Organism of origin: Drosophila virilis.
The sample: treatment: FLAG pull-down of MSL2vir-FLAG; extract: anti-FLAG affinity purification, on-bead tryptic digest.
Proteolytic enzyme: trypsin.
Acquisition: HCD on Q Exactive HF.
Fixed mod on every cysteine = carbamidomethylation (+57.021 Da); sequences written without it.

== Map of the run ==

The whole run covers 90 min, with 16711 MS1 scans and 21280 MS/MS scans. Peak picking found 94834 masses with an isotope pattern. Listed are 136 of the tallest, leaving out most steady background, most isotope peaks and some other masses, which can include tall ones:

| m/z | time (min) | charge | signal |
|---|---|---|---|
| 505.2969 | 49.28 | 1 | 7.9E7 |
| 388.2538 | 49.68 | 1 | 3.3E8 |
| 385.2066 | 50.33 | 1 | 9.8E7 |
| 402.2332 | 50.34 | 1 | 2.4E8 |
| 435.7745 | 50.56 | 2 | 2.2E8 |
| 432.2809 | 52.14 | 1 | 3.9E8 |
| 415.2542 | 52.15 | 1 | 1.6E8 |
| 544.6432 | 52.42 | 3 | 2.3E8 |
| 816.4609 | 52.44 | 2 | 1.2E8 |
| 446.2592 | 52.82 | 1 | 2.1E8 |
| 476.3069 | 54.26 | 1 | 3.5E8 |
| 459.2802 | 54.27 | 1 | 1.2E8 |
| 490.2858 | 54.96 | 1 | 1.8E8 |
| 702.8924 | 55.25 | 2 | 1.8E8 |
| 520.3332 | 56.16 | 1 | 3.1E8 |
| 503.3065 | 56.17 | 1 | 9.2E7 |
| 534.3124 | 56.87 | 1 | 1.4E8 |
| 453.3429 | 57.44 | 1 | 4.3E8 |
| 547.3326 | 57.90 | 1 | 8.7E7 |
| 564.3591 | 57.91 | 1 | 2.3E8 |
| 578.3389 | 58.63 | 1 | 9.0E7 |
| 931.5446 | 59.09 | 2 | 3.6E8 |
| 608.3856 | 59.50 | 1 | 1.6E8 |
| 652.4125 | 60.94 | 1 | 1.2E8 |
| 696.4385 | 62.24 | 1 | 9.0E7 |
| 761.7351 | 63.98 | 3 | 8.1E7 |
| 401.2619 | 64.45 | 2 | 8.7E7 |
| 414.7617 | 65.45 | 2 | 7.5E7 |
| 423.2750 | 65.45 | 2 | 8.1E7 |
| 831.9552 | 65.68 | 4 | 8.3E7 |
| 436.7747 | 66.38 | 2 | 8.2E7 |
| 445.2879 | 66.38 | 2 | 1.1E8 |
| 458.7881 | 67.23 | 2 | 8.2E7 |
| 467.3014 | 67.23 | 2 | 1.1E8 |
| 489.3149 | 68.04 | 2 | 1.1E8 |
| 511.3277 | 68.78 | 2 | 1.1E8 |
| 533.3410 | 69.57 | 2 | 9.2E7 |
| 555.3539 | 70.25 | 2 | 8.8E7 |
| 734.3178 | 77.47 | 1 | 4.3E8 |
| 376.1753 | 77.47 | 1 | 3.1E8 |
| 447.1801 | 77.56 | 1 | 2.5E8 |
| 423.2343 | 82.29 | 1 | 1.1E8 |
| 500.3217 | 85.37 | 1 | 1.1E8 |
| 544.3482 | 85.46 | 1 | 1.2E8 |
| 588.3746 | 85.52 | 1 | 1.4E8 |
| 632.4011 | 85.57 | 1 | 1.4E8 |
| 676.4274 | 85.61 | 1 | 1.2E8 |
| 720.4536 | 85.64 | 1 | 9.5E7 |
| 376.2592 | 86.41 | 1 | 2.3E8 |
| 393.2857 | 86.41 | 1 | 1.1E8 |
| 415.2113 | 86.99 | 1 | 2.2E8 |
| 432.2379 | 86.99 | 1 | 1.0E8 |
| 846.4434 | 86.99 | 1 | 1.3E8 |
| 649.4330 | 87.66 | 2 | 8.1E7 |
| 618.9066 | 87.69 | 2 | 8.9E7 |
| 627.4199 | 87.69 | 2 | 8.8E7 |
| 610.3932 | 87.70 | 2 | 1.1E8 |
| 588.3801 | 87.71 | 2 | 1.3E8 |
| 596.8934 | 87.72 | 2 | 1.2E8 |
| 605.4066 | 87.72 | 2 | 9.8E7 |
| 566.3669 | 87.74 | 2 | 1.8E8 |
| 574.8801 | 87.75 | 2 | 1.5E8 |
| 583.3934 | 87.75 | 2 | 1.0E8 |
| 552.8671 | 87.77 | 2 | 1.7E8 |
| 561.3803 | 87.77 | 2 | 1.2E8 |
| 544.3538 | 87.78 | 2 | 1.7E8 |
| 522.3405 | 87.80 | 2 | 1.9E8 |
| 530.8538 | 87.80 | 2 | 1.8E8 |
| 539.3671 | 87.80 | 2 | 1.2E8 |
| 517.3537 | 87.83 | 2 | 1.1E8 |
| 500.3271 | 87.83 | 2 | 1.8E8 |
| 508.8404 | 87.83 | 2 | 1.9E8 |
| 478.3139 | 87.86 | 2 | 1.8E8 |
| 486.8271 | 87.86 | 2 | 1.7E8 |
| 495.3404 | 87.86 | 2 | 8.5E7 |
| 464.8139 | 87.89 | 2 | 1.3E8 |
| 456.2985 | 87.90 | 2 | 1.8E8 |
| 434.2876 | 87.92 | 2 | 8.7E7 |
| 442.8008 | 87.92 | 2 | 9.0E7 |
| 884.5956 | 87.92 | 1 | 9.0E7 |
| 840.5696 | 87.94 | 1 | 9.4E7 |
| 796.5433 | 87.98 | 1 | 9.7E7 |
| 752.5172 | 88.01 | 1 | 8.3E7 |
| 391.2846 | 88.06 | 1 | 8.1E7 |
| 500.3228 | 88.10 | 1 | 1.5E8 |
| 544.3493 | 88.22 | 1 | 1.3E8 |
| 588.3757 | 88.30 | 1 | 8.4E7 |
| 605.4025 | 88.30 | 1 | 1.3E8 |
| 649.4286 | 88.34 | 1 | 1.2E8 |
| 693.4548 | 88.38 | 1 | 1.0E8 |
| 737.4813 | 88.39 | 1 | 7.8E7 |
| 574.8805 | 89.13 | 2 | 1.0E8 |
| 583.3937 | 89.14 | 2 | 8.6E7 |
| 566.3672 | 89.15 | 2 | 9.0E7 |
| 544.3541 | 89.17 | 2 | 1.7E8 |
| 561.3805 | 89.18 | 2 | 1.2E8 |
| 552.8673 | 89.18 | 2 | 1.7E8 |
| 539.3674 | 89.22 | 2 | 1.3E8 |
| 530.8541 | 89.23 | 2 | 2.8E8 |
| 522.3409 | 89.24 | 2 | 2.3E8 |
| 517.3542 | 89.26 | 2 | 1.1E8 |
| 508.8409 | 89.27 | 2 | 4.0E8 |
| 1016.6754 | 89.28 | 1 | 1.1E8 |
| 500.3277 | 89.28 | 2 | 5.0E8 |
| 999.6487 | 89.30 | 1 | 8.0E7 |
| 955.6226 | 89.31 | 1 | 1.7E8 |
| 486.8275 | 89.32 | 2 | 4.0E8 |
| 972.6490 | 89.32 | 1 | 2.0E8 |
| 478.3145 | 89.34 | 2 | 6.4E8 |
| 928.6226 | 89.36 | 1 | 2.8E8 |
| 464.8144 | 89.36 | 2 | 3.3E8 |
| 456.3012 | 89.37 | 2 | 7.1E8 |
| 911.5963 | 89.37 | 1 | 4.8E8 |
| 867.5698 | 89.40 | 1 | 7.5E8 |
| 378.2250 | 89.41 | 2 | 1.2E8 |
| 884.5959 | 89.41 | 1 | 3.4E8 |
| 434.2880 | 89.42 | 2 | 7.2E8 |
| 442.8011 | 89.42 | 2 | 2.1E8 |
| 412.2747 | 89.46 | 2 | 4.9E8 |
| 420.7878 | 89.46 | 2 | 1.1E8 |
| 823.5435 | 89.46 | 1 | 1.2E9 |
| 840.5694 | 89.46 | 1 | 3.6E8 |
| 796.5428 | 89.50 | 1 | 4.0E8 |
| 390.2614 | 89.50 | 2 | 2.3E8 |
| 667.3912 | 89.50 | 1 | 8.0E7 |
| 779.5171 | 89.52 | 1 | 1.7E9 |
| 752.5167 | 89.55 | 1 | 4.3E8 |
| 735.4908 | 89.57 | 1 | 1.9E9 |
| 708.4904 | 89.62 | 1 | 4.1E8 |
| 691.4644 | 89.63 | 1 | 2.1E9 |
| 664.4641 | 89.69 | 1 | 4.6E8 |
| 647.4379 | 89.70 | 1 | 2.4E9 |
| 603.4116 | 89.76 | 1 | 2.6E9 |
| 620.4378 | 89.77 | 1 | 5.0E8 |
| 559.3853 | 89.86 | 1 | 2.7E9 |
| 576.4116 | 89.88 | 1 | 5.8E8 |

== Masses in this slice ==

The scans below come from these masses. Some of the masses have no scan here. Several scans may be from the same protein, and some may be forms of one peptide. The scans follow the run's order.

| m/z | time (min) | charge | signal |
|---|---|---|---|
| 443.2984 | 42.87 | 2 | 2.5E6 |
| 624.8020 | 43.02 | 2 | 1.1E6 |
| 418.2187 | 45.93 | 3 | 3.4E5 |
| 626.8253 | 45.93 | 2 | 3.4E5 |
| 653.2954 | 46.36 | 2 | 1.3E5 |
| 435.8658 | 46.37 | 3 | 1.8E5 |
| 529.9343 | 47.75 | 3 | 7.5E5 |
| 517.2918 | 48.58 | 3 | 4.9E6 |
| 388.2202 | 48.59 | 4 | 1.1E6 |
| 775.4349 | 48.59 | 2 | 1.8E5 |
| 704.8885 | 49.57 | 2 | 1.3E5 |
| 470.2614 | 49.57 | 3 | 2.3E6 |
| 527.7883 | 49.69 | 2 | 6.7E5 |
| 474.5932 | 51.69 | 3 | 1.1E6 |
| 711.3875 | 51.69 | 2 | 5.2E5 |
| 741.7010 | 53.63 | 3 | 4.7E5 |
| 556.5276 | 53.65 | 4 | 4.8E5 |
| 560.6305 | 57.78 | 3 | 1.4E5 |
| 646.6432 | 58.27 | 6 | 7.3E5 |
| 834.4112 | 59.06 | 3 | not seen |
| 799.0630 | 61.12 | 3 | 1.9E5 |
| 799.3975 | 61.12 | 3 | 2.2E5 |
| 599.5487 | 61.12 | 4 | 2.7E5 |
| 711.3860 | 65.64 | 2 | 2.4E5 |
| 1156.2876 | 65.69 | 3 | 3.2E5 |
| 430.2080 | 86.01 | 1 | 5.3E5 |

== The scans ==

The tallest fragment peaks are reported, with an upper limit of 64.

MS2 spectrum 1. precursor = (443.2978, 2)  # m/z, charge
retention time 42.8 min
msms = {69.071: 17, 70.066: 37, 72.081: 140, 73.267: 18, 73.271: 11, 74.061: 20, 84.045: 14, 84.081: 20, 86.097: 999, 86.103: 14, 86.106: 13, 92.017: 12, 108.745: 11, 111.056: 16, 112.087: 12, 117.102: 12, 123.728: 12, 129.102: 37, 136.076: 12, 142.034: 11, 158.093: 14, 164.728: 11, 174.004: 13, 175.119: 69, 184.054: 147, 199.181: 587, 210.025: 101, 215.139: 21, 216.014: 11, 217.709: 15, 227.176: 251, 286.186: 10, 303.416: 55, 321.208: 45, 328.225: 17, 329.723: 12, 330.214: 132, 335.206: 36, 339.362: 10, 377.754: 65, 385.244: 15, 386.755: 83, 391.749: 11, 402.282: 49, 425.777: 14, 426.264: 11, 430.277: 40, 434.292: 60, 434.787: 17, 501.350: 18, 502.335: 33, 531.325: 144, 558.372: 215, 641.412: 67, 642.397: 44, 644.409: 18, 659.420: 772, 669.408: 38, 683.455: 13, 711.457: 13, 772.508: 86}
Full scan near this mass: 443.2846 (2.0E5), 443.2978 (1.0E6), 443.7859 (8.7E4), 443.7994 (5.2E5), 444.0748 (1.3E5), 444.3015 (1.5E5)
Assigned peaks:
m/z 402.282: y3 +VRK
m/z 501.350: y4 +V
m/z 558.372: y5 +G
m/z 659.420: y6 +T
m/z 330.214: y6++
m/z 772.508: y7 +L
m/z 386.755: y7++
m/z 227.176: b2 +IL
m/z 328.225: b3 +T
m/z 385.244: b4 +G
m/z 129.102: y1-H2O
m/z 286.186: y2-NH3
m/z 641.412: y6-H2O
m/z 642.397: y6-NH3
m/z 321.208: y6-H2O++
m/z 377.754: y7-H2O++
m/z 199.181: a2
m/z 434.292: p-H2O++
m/z 434.787: p-NH3++
m/z 215.139: int. LT
m/z 72.081: immonium V
m/z 74.061: immonium T
m/z 84.081: immonium K-NH3
m/z 86.097: immonium L/I
m/z 112.087: immonium R-NH3
Leading candidate: ILTGVVRK - 0.98

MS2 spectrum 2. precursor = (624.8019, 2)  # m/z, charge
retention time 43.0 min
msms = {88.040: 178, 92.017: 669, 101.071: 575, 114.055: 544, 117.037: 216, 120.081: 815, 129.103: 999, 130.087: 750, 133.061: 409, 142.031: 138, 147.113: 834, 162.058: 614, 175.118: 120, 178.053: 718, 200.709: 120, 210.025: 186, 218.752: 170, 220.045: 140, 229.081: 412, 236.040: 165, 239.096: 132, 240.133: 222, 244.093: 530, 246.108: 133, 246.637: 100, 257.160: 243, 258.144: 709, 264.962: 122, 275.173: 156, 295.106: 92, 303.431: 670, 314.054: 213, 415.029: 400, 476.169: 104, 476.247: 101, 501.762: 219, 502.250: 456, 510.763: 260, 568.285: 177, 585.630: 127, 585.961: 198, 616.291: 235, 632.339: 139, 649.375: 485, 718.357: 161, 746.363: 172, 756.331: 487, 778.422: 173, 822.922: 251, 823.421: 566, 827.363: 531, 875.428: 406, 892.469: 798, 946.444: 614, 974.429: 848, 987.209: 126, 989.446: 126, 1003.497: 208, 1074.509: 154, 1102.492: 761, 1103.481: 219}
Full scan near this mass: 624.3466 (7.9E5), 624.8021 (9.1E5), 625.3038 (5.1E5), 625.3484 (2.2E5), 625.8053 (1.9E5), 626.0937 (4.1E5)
Assigned peaks:
m/z 147.113: y1 +K
m/z 275.173: y2 +Q
m/z 649.375: y5 +RAF
m/z 778.422: y6 +E
m/z 892.469: y7 +N
m/z 510.763: y8++ +Q
m/z 568.285: y9++ +D
m/z 114.055: b1 +(+42.01)-A
m/z 229.081: b2 +D
m/z 756.331: b6
m/z 827.363: b7 +A
m/z 974.429: b8 +F
m/z 1102.492: b9 +Q
m/z 129.103: y1-H2O
m/z 130.087: y1-NH3
m/z 257.160: y2-H2O
m/z 258.144: y2-NH3
m/z 476.247: y4-NH3
m/z 632.339: y5-NH3
m/z 875.428: y7-NH3
m/z 1003.497: y8-NH3
m/z 501.762: y8-H2O++
m/z 502.250: y8-NH3++
m/z 946.444: a8
m/z 616.291: p-NH3++
m/z 244.093: int. DQ
m/z 88.040: immonium D
m/z 101.071: immonium Q
m/z 120.081: immonium F
Leading candidate: (+42.01)-ADQNERAFQK - 0.99

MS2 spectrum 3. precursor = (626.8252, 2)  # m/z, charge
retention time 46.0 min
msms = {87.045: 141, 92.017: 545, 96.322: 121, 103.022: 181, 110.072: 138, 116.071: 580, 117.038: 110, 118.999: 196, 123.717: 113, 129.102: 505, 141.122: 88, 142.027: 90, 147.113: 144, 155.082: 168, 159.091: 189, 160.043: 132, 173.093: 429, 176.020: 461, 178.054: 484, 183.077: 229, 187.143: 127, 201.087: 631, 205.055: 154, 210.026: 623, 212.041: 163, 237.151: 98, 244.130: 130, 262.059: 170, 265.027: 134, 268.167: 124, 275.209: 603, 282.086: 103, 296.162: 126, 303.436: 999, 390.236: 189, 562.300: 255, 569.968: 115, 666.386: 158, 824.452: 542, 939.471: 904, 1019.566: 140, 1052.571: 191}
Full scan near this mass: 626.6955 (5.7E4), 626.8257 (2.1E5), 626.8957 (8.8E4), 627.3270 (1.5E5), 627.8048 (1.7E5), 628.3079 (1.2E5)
Assigned peaks:
m/z 147.113: y1 +K
m/z 275.209: y2 +K
m/z 390.236: y3 +D
m/z 666.386: y5 +YI
m/z 824.452: y7 +GT
m/z 939.471: y8 +D
m/z 1052.571: y9 +I
m/z 562.300: y10++ +A
m/z 201.087: b2 +EA
m/z 129.102: y1-H2O
m/z 183.077: b2-H2O
m/z 296.162: b3-H2O
m/z 173.093: a2
Leading candidate: EAIDGTYIDKK - 0.99

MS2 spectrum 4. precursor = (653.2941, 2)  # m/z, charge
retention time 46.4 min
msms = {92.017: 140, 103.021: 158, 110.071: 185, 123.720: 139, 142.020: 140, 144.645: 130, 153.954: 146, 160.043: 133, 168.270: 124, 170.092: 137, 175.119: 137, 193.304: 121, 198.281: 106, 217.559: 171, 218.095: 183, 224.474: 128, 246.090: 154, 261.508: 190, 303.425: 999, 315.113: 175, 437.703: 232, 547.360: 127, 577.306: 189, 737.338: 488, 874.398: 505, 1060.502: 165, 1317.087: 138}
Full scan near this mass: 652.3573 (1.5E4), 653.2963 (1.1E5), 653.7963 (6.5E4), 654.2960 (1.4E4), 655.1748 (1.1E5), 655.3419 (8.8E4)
Assigned peaks:
m/z 175.119: y1 +R
m/z 577.306: y5
m/z 737.338: y6 +C
m/z 874.398: y7 +H
m/z 437.703: y7++
m/z 1060.502: y9 +SV
m/z 246.090: b2 +NM
m/z 315.113: b3-H2O
m/z 218.095: a2
m/z 110.071: immonium H
Leading candidate: NMSVHCSPAFR - 0.99

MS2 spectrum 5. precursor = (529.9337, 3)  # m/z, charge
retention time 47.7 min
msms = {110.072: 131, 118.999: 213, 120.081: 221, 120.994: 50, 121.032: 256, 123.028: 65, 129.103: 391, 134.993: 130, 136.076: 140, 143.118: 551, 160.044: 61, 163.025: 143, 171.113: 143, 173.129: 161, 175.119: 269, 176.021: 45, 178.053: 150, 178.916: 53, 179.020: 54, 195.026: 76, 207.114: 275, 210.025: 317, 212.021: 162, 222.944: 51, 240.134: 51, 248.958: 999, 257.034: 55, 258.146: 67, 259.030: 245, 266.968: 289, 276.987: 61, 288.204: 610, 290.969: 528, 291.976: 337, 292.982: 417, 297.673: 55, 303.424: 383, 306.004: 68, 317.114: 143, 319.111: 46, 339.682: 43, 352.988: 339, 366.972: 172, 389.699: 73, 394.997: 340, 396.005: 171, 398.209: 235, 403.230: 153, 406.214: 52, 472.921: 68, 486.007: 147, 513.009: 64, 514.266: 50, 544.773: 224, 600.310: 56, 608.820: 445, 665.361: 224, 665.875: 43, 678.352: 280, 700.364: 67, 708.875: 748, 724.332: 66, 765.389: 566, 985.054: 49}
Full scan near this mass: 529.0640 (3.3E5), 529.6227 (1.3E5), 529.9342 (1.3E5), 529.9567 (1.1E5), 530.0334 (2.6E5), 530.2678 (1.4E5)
Assigned peaks:
m/z 175.119: y1 +R
m/z 288.204: y2 +L
m/z 403.230: y3 +D
m/z 678.352: y5 +FQ
m/z 339.682: y5++
m/z 765.389: y6 +S
m/z 724.332: b7
m/z 514.266: y4-NH3
m/z 110.072: immonium H
m/z 120.081: immonium F
Leading candidate: NSHKEAGVSFQDLR - 0.90

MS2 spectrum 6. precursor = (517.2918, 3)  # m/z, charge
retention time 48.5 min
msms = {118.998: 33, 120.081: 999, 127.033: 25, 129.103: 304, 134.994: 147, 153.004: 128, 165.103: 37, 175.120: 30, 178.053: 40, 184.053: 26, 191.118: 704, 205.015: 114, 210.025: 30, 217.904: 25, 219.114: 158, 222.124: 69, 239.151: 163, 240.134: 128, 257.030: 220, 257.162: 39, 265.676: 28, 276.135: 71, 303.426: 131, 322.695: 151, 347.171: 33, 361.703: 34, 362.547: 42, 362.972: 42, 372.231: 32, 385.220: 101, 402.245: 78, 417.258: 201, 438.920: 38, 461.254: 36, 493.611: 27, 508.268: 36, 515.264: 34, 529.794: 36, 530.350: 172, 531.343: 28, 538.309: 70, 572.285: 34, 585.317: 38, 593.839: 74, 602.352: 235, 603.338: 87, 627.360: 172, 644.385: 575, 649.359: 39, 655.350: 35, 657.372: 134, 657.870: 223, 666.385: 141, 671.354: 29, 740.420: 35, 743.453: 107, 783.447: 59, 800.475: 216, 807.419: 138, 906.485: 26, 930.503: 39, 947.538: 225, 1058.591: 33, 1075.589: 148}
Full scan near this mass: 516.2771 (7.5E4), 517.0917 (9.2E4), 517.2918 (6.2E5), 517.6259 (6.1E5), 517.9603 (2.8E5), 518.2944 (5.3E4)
Assigned peaks:
m/z 417.258: y3 +NRK
m/z 530.350: y4 +L
m/z 265.676: y4++
m/z 644.385: y5 +N
m/z 322.695: y5++
m/z 743.453: y6 +V
m/z 372.231: y6++
m/z 800.475: y7 +G
m/z 947.538: y8 +F
m/z 1075.589: y9 +Q
m/z 538.309: y9++
m/z 602.352: y10++ +K
m/z 666.385: y11++ +Q
m/z 493.611: y12+++ +F
m/z 219.114: b2 +AF
m/z 347.171: b3 +Q
m/z 807.419: b7
m/z 906.485: b8 +V
m/z 129.103: y1-H2O
m/z 257.162: y4-NH3++
m/z 627.360: y5-NH3
m/z 783.447: y7-NH3
m/z 930.503: y8-NH3
m/z 1058.591: y9-NH3
m/z 529.794: y9-NH3++
m/z 593.839: y10-NH3++
m/z 657.870: y11-NH3++
m/z 585.317: b5-H2O
m/z 191.118: a2
m/z 276.135: int. FQ
m/z 385.220: int. QKQ
m/z 461.254: int. KQFG
m/z 120.081: immonium F
Leading candidate: AFQKQFGVNLNRK - 0.99

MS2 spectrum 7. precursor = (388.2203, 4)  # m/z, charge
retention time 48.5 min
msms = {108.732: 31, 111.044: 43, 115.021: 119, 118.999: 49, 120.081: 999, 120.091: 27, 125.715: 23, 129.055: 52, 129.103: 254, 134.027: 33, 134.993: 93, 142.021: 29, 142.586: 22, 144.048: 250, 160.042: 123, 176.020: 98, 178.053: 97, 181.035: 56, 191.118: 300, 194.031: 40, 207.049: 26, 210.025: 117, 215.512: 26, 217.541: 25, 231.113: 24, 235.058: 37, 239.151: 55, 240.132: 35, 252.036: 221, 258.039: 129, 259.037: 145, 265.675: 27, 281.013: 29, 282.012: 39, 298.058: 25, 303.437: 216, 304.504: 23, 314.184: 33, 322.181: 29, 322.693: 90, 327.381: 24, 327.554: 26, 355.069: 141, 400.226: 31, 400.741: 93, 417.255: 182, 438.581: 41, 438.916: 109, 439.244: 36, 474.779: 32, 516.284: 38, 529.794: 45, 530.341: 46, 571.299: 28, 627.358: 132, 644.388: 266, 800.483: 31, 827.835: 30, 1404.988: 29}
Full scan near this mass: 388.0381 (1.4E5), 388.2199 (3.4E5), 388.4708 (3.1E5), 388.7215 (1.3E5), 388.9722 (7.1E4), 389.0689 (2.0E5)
Same neutral mass as scan 6, at another charge and at about the same time. Shared peaks include that scan's y3, y4, y4++, y5, y5++ and y7.
Assigned peaks:
m/z 417.255: y3 +NRK
m/z 530.341: y4 +L
m/z 265.675: y4++
m/z 644.388: y5 +N
m/z 322.693: y5++
m/z 800.483: y7 +GV
m/z 400.741: y7++
m/z 129.103: y1-H2O
m/z 400.226: y3-NH3
m/z 627.358: y5-NH3
m/z 314.184: y5-NH3++
m/z 529.794: y9-NH3++
m/z 191.118: a2
m/z 120.081: immonium F
Leading candidate: AFQKQFGVNLNRK - 0.90

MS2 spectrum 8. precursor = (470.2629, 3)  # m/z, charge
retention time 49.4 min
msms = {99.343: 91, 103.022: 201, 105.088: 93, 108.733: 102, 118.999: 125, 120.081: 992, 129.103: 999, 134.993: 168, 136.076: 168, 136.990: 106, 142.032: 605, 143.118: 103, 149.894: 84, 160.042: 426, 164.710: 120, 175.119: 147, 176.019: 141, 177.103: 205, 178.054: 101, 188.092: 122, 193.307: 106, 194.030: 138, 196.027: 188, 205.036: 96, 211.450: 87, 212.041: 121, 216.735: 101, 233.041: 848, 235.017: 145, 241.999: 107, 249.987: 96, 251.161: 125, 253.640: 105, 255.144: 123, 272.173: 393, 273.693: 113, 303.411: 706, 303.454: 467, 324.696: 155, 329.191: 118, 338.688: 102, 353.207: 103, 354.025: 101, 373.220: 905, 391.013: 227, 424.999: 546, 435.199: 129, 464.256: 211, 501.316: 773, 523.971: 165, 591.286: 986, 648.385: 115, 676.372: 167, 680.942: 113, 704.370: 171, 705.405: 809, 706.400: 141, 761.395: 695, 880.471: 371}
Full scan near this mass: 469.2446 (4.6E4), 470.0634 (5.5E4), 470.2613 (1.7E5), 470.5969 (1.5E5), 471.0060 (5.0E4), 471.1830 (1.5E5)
Assigned peaks:
m/z 175.119: y1 +R
m/z 272.173: y2 +P
m/z 373.220: y3 +T
m/z 501.316: y4 +K
m/z 251.161: y4++
m/z 648.385: y5 +F
m/z 324.696: y5++
m/z 705.405: y6 +G
m/z 353.207: y6++
m/z 435.199: b3 +YRD
m/z 591.286: b5 +VG
m/z 704.370: b6 +L
m/z 761.395: b7 +G
m/z 255.144: y2-NH3
m/z 464.256: p-H2O+++
m/z 120.081: immonium F
m/z 136.076: immonium Y
Leading candidate: YRDVGLGFKTPR - 0.99

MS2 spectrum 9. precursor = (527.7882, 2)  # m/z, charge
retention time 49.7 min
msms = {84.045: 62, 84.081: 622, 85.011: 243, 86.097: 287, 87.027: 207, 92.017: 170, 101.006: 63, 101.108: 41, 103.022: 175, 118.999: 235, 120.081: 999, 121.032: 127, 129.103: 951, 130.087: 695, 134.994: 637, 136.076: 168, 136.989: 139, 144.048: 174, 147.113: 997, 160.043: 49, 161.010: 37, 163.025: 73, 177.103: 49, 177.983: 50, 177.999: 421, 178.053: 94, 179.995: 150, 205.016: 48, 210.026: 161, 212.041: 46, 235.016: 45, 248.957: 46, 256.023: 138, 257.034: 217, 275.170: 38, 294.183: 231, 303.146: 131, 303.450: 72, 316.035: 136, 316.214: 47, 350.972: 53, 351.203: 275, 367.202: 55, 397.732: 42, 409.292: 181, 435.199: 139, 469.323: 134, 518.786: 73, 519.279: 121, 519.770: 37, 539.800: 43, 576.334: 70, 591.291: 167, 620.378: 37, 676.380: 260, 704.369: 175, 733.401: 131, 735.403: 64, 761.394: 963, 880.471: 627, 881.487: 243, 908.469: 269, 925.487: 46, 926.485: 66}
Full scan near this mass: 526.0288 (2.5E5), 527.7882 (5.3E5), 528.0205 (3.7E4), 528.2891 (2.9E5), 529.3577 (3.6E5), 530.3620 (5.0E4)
Against scan 8, this peptide measures about 354.21 Da lighter. Shared peaks include scan 8's b3, b5, b6 and b7. Moved by the same mass: that scan's y4 to 147.113 (y1 here), y5 to 294.183 (y2 here), y6 to 351.203 (y3 here).
Assigned peaks:
m/z 147.113: y1 +K
m/z 294.183: y2 +F
m/z 351.203: y3 +G
m/z 620.378: y6 +VGL
m/z 735.403: y7 +D
m/z 435.199: b3 +YRD
m/z 591.291: b5 +VG
m/z 704.369: b6 +L
m/z 761.394: b7 +G
m/z 908.469: b8 +F
m/z 129.103: y1-H2O
m/z 130.087: y1-NH3
m/z 303.146: b2-NH3
m/z 676.380: a6
m/z 733.401: a7
m/z 880.471: a8
m/z 518.786: p-H2O++
m/z 519.279: p-NH3++
m/z 84.081: immonium K-NH3
m/z 86.097: immonium L/I
m/z 101.108: immonium K
m/z 120.081: immonium F
m/z 136.076: immonium Y
Leading candidate: YRDVGLGFK - 0.99

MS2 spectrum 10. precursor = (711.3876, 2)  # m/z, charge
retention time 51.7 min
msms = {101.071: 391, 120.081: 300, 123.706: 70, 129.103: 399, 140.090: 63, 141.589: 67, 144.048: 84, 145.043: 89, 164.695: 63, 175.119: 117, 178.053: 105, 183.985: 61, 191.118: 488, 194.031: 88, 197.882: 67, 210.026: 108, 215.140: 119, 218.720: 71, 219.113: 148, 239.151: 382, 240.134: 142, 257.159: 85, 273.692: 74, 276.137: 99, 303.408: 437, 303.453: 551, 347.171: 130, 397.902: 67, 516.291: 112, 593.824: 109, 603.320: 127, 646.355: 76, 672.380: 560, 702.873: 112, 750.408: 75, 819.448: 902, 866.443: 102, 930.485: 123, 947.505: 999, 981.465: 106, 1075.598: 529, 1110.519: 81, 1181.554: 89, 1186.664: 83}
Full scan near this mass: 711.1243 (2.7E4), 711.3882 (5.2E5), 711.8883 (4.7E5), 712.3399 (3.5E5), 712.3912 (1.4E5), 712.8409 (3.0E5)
Relative to scan 6, this peptide measures about 128.09 Da lighter. Recurring here: that scan's b2 and b3. Shifted by that mass: scan 6's y5 to 516.291 (y4 here), y7 to 672.380 (y6 here), y8 to 819.448 (y7 here), y9 to 947.505 (y8 here).
Assigned peaks:
m/z 175.119: y1 +R
m/z 516.291: y4 +NLN
m/z 672.380: y6 +GV
m/z 819.448: y7 +F
m/z 947.505: y8 +Q
m/z 1075.598: y9 +K
m/z 219.113: b2 +AF
m/z 347.171: b3 +Q
m/z 603.320: b5 +KQ
m/z 930.485: y8-NH3
m/z 593.824: y10-NH3++
m/z 191.118: a2
m/z 702.873: p-NH3++
m/z 257.159: int. QK
m/z 276.137: int. FQ
m/z 101.071: immonium Q
m/z 120.081: immonium F
Leading candidate: AFQKQFGVNLNR - 0.99

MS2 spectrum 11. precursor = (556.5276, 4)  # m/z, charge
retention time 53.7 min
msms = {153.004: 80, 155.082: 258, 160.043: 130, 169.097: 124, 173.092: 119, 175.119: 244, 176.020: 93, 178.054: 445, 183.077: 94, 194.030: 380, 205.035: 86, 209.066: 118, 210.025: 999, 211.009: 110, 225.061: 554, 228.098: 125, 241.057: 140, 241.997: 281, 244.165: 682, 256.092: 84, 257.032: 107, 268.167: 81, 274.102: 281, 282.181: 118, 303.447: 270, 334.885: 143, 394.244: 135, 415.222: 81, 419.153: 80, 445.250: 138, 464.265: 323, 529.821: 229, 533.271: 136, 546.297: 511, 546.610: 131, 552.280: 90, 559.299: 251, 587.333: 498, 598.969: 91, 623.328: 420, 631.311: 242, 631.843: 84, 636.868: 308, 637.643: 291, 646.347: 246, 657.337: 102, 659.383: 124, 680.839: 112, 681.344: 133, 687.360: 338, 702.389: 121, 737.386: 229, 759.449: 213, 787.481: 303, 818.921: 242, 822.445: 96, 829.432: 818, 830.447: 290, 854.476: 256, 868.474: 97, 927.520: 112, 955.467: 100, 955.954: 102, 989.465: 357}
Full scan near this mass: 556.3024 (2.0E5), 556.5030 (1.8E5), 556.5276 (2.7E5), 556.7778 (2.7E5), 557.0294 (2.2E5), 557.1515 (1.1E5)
Assigned peaks:
m/z 175.119: y1 +R
m/z 445.250: y4 +GNV
m/z 546.297: y5 +T
m/z 829.432: y7 +PW
m/z 415.222: y7++
m/z 989.465: y8 +C
m/z 623.328: y10++ +KK
m/z 680.839: y11++ +D
m/z 737.386: y12++ +I
m/z 818.921: y13++ +Y
m/z 598.969: y15+++ +GT
m/z 955.467: y16++ +D
m/z 183.077: b2-H2O
m/z 173.092: a2
m/z 552.280: p-NH3++++
m/z 256.092: int. DGT-H2O
m/z 274.102: int. DGT
m/z 681.344: y11++ isotope
Leading candidate: EAIDGTYIDKKCPWTGNVR - 0.99

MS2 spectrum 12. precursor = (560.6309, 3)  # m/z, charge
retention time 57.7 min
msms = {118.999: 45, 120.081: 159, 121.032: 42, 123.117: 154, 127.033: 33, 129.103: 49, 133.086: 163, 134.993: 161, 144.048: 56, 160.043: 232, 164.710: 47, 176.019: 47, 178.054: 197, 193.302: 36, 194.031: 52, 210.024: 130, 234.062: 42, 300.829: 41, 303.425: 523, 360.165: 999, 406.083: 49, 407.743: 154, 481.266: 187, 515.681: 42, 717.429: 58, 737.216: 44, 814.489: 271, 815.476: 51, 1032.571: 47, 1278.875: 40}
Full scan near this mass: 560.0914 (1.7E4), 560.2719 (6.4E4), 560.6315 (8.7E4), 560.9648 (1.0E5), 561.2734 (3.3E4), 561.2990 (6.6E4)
Assigned peaks:
m/z 717.429: y6
m/z 814.489: y7 +P
m/z 407.743: y7++
m/z 1032.571: y9 +AF
m/z 120.081: immonium F
Leading candidate: AATGEFAAFPTVDVKR - 0.60

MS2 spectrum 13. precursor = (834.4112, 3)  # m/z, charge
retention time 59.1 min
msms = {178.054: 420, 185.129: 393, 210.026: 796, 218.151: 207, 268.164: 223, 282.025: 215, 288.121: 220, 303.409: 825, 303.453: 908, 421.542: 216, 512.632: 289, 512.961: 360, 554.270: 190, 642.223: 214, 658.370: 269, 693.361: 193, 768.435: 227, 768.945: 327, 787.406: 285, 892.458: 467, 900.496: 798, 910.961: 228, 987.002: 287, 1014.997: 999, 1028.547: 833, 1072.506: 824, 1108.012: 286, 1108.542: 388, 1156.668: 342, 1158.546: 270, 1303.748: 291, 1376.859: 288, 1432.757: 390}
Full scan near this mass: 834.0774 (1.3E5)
Assigned peaks:
m/z 658.370: y5
m/z 787.406: y6 +E
m/z 900.496: y7 +L
m/z 1028.547: y8 +Q
m/z 1432.757: y11 +EFK
m/z 892.458: y14++ +STY
m/z 1014.997: y17++ +GGM
m/z 1072.506: y18++ +D
m/z 1108.012: y19++ +A
m/z 1158.546: y20++ +T
m/z 185.129: b2 +IA
m/z 268.164: b3-H2O
m/z 288.121: int. TAD
Leading candidate: IATADGGMSTYEFKQLEQQNIR picked at isotope +1 - 0.90

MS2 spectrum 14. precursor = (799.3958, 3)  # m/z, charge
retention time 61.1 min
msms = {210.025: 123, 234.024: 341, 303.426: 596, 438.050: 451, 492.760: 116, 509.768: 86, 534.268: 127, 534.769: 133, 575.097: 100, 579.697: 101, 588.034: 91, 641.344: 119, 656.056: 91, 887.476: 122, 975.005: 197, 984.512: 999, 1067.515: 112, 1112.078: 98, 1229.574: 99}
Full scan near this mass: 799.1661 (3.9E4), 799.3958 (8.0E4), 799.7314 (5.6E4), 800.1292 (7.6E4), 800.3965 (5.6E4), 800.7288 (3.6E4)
Assigned peaks:
m/z 984.512: y9
m/z 492.760: y9++
m/z 1229.574: y11 +NM
m/z 641.344: b5
m/z 1067.515: b9
m/z 534.268: b9++
m/z 534.769: b9++ isotope
Leading candidate: HKFVEPDVDVNMPEDLAGNLR picked at isotope +1 - 0.60

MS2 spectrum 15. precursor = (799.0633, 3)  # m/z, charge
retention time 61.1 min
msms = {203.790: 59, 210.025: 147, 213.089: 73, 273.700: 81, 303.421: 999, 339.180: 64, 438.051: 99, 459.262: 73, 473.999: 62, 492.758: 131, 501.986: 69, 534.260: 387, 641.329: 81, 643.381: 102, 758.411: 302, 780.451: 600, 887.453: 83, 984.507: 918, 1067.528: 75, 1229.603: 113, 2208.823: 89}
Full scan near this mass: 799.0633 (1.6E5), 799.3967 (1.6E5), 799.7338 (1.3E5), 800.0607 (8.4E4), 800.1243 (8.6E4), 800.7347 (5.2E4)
Assigned peaks:
m/z 459.262: y4
m/z 643.381: y6 +LA
m/z 758.411: y7 +D
m/z 887.453: y8 +E
m/z 984.507: y9 +P
m/z 492.758: y9++
m/z 1229.603: y11 +NM
m/z 641.329: b5
m/z 1067.528: b9
m/z 534.260: b9++
Leading candidate: HKFVEPDVDVNMPEDLAGNLR - 0.90

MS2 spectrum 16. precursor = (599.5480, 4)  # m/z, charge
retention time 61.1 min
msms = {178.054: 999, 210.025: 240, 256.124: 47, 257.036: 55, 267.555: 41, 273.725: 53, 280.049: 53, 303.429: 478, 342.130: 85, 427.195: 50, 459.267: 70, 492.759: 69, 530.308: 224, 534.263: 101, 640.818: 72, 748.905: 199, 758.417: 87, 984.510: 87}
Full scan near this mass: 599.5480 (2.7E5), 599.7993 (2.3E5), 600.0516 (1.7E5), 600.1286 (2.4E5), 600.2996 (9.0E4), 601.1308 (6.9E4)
Same neutral mass as scan 15, in a different charge state and at about the same time. The peaks in common include scan 15's b9++, y4, y7, y9 and y9++.
Assigned peaks:
m/z 459.267: y4
m/z 530.308: y5 +A
m/z 758.417: y7 +DL
m/z 984.510: y9 +PE
m/z 492.759: y9++
m/z 534.263: b9++
m/z 640.818: b11++ +VN
m/z 342.130: int. EPD
Leading candidate: HKFVEPDVDVNMPEDLAGNLR - 0.90

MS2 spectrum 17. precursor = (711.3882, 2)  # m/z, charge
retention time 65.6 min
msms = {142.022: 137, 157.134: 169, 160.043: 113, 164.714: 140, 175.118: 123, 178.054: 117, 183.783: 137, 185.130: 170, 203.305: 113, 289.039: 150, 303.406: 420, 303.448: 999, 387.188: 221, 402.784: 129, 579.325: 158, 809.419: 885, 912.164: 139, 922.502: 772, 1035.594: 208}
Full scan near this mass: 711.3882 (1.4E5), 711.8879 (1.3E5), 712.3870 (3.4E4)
Assigned peaks:
m/z 175.118: y1 +R
m/z 579.325: y4 +YLQ
m/z 809.419: y6 +TE
m/z 922.502: y7 +L
m/z 1035.594: y8 +I
m/z 185.130: b2 +LA
m/z 387.188: b4 +SD
m/z 157.134: a2
Leading candidate: LASDILTEYLQR - 0.99

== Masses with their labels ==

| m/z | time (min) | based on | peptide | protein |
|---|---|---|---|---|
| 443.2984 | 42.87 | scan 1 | ILTGVVRK | Small ribosomal subunit protein uS17 (A0A0Q9WB93) |
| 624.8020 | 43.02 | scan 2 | (+42.01)-ADQNERAFQK | Small ribosomal subunit protein uS17 (A0A0Q9WB93) |
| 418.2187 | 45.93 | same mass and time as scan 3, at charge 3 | EAIDGTYIDKK | Small ribosomal subunit protein uS17 (A0A0Q9WB93) |
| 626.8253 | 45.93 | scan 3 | EAIDGTYIDKK | Small ribosomal subunit protein uS17 (A0A0Q9WB93) |
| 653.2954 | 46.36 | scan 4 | NMSVHCSPAFR | Small ribosomal subunit protein uS17 (A0A0Q9WB93) |
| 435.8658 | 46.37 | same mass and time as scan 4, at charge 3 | NMSVHCSPAFR | Small ribosomal subunit protein uS17 (A0A0Q9WB93) |
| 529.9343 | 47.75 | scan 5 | NSHKEAGVSFQDLR | Ribosome biogenesis protein NOP53 (B4MD84) |
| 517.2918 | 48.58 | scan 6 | AFQKQFGVNLNRK | Small ribosomal subunit protein uS17 (A0A0Q9WB93) |
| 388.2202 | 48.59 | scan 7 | AFQKQFGVNLNRK | Small ribosomal subunit protein uS17 (A0A0Q9WB93) |
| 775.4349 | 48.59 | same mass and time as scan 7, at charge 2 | AFQKQFGVNLNRK | Small ribosomal subunit protein uS17 (A0A0Q9WB93) |
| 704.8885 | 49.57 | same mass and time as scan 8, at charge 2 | YRDVGLGFKTPR | Small ribosomal subunit protein uS17 (A0A0Q9WB93) |
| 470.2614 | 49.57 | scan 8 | YRDVGLGFKTPR | Small ribosomal subunit protein uS17 (A0A0Q9WB93) |
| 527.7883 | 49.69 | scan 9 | YRDVGLGFK | Small ribosomal subunit protein uS17 (A0A0Q9WB93) |
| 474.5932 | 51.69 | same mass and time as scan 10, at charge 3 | AFQKQFGVNLNR | Small ribosomal subunit protein uS17 (A0A0Q9WB93) |
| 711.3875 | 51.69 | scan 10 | AFQKQFGVNLNR | Small ribosomal subunit protein uS17 (A0A0Q9WB93) |
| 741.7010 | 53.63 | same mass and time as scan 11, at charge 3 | EAIDGTYIDKKCPWTGNVR | Small ribosomal subunit protein uS17 (A0A0Q9WB93) |
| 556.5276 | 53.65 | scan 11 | EAIDGTYIDKKCPWTGNVR | Small ribosomal subunit protein uS17 (A0A0Q9WB93) |
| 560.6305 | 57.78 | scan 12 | AATGEFAAFPTVDVKR (uncertain) | Dynactin subunit 1 (B4LCT4), if the peptide is right |
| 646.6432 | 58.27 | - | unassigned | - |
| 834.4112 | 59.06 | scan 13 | IATADGGMSTYEFKQLEQQNIR picked at isotope +1 | Dynactin subunit 1 (B4LCT4) |
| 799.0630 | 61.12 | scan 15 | HKFVEPDVDVNMPEDLAGNLR | Ribosome biogenesis protein NOP53 (B4MD84) |
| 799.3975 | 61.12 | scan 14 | HKFVEPDVDVNMPEDLAGNLR picked at isotope +1 (uncertain) | Ribosome biogenesis protein NOP53 (B4MD84), if the peptide is right |
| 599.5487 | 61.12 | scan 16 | HKFVEPDVDVNMPEDLAGNLR | Ribosome biogenesis protein NOP53 (B4MD84) |
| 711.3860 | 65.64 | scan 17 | LASDILTEYLQR | Dynactin subunit 1 (B4LCT4) |
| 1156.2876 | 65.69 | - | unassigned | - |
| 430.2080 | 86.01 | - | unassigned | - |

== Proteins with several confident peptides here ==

- Scans 1, 2, 3, 4, 6, 7, 8, 9, 10 and 11: 9 peptides of Small ribosomal subunit protein uS17 (Dvir\GJ21555, A0A0Q9WB93). These scans cover residues 2-20, 34-64, 69-76 and 105-115 of its 155 residues.
- Scans 5, 15 and 16: 2 peptides of Ribosome biogenesis protein NOP53 (Dvir\GJ15381, B4MD84). These scans cover residues 386-406 and 447-460 of its 479 residues. Scan 14 may belong here too.
- Scans 13 and 17: 2 peptides of Dynactin subunit 1 (Dvir\GJ14081, B4LCT4). These scans cover residues 360-381 and 1212-1223 of its 1247 residues. Scan 12 may belong here too.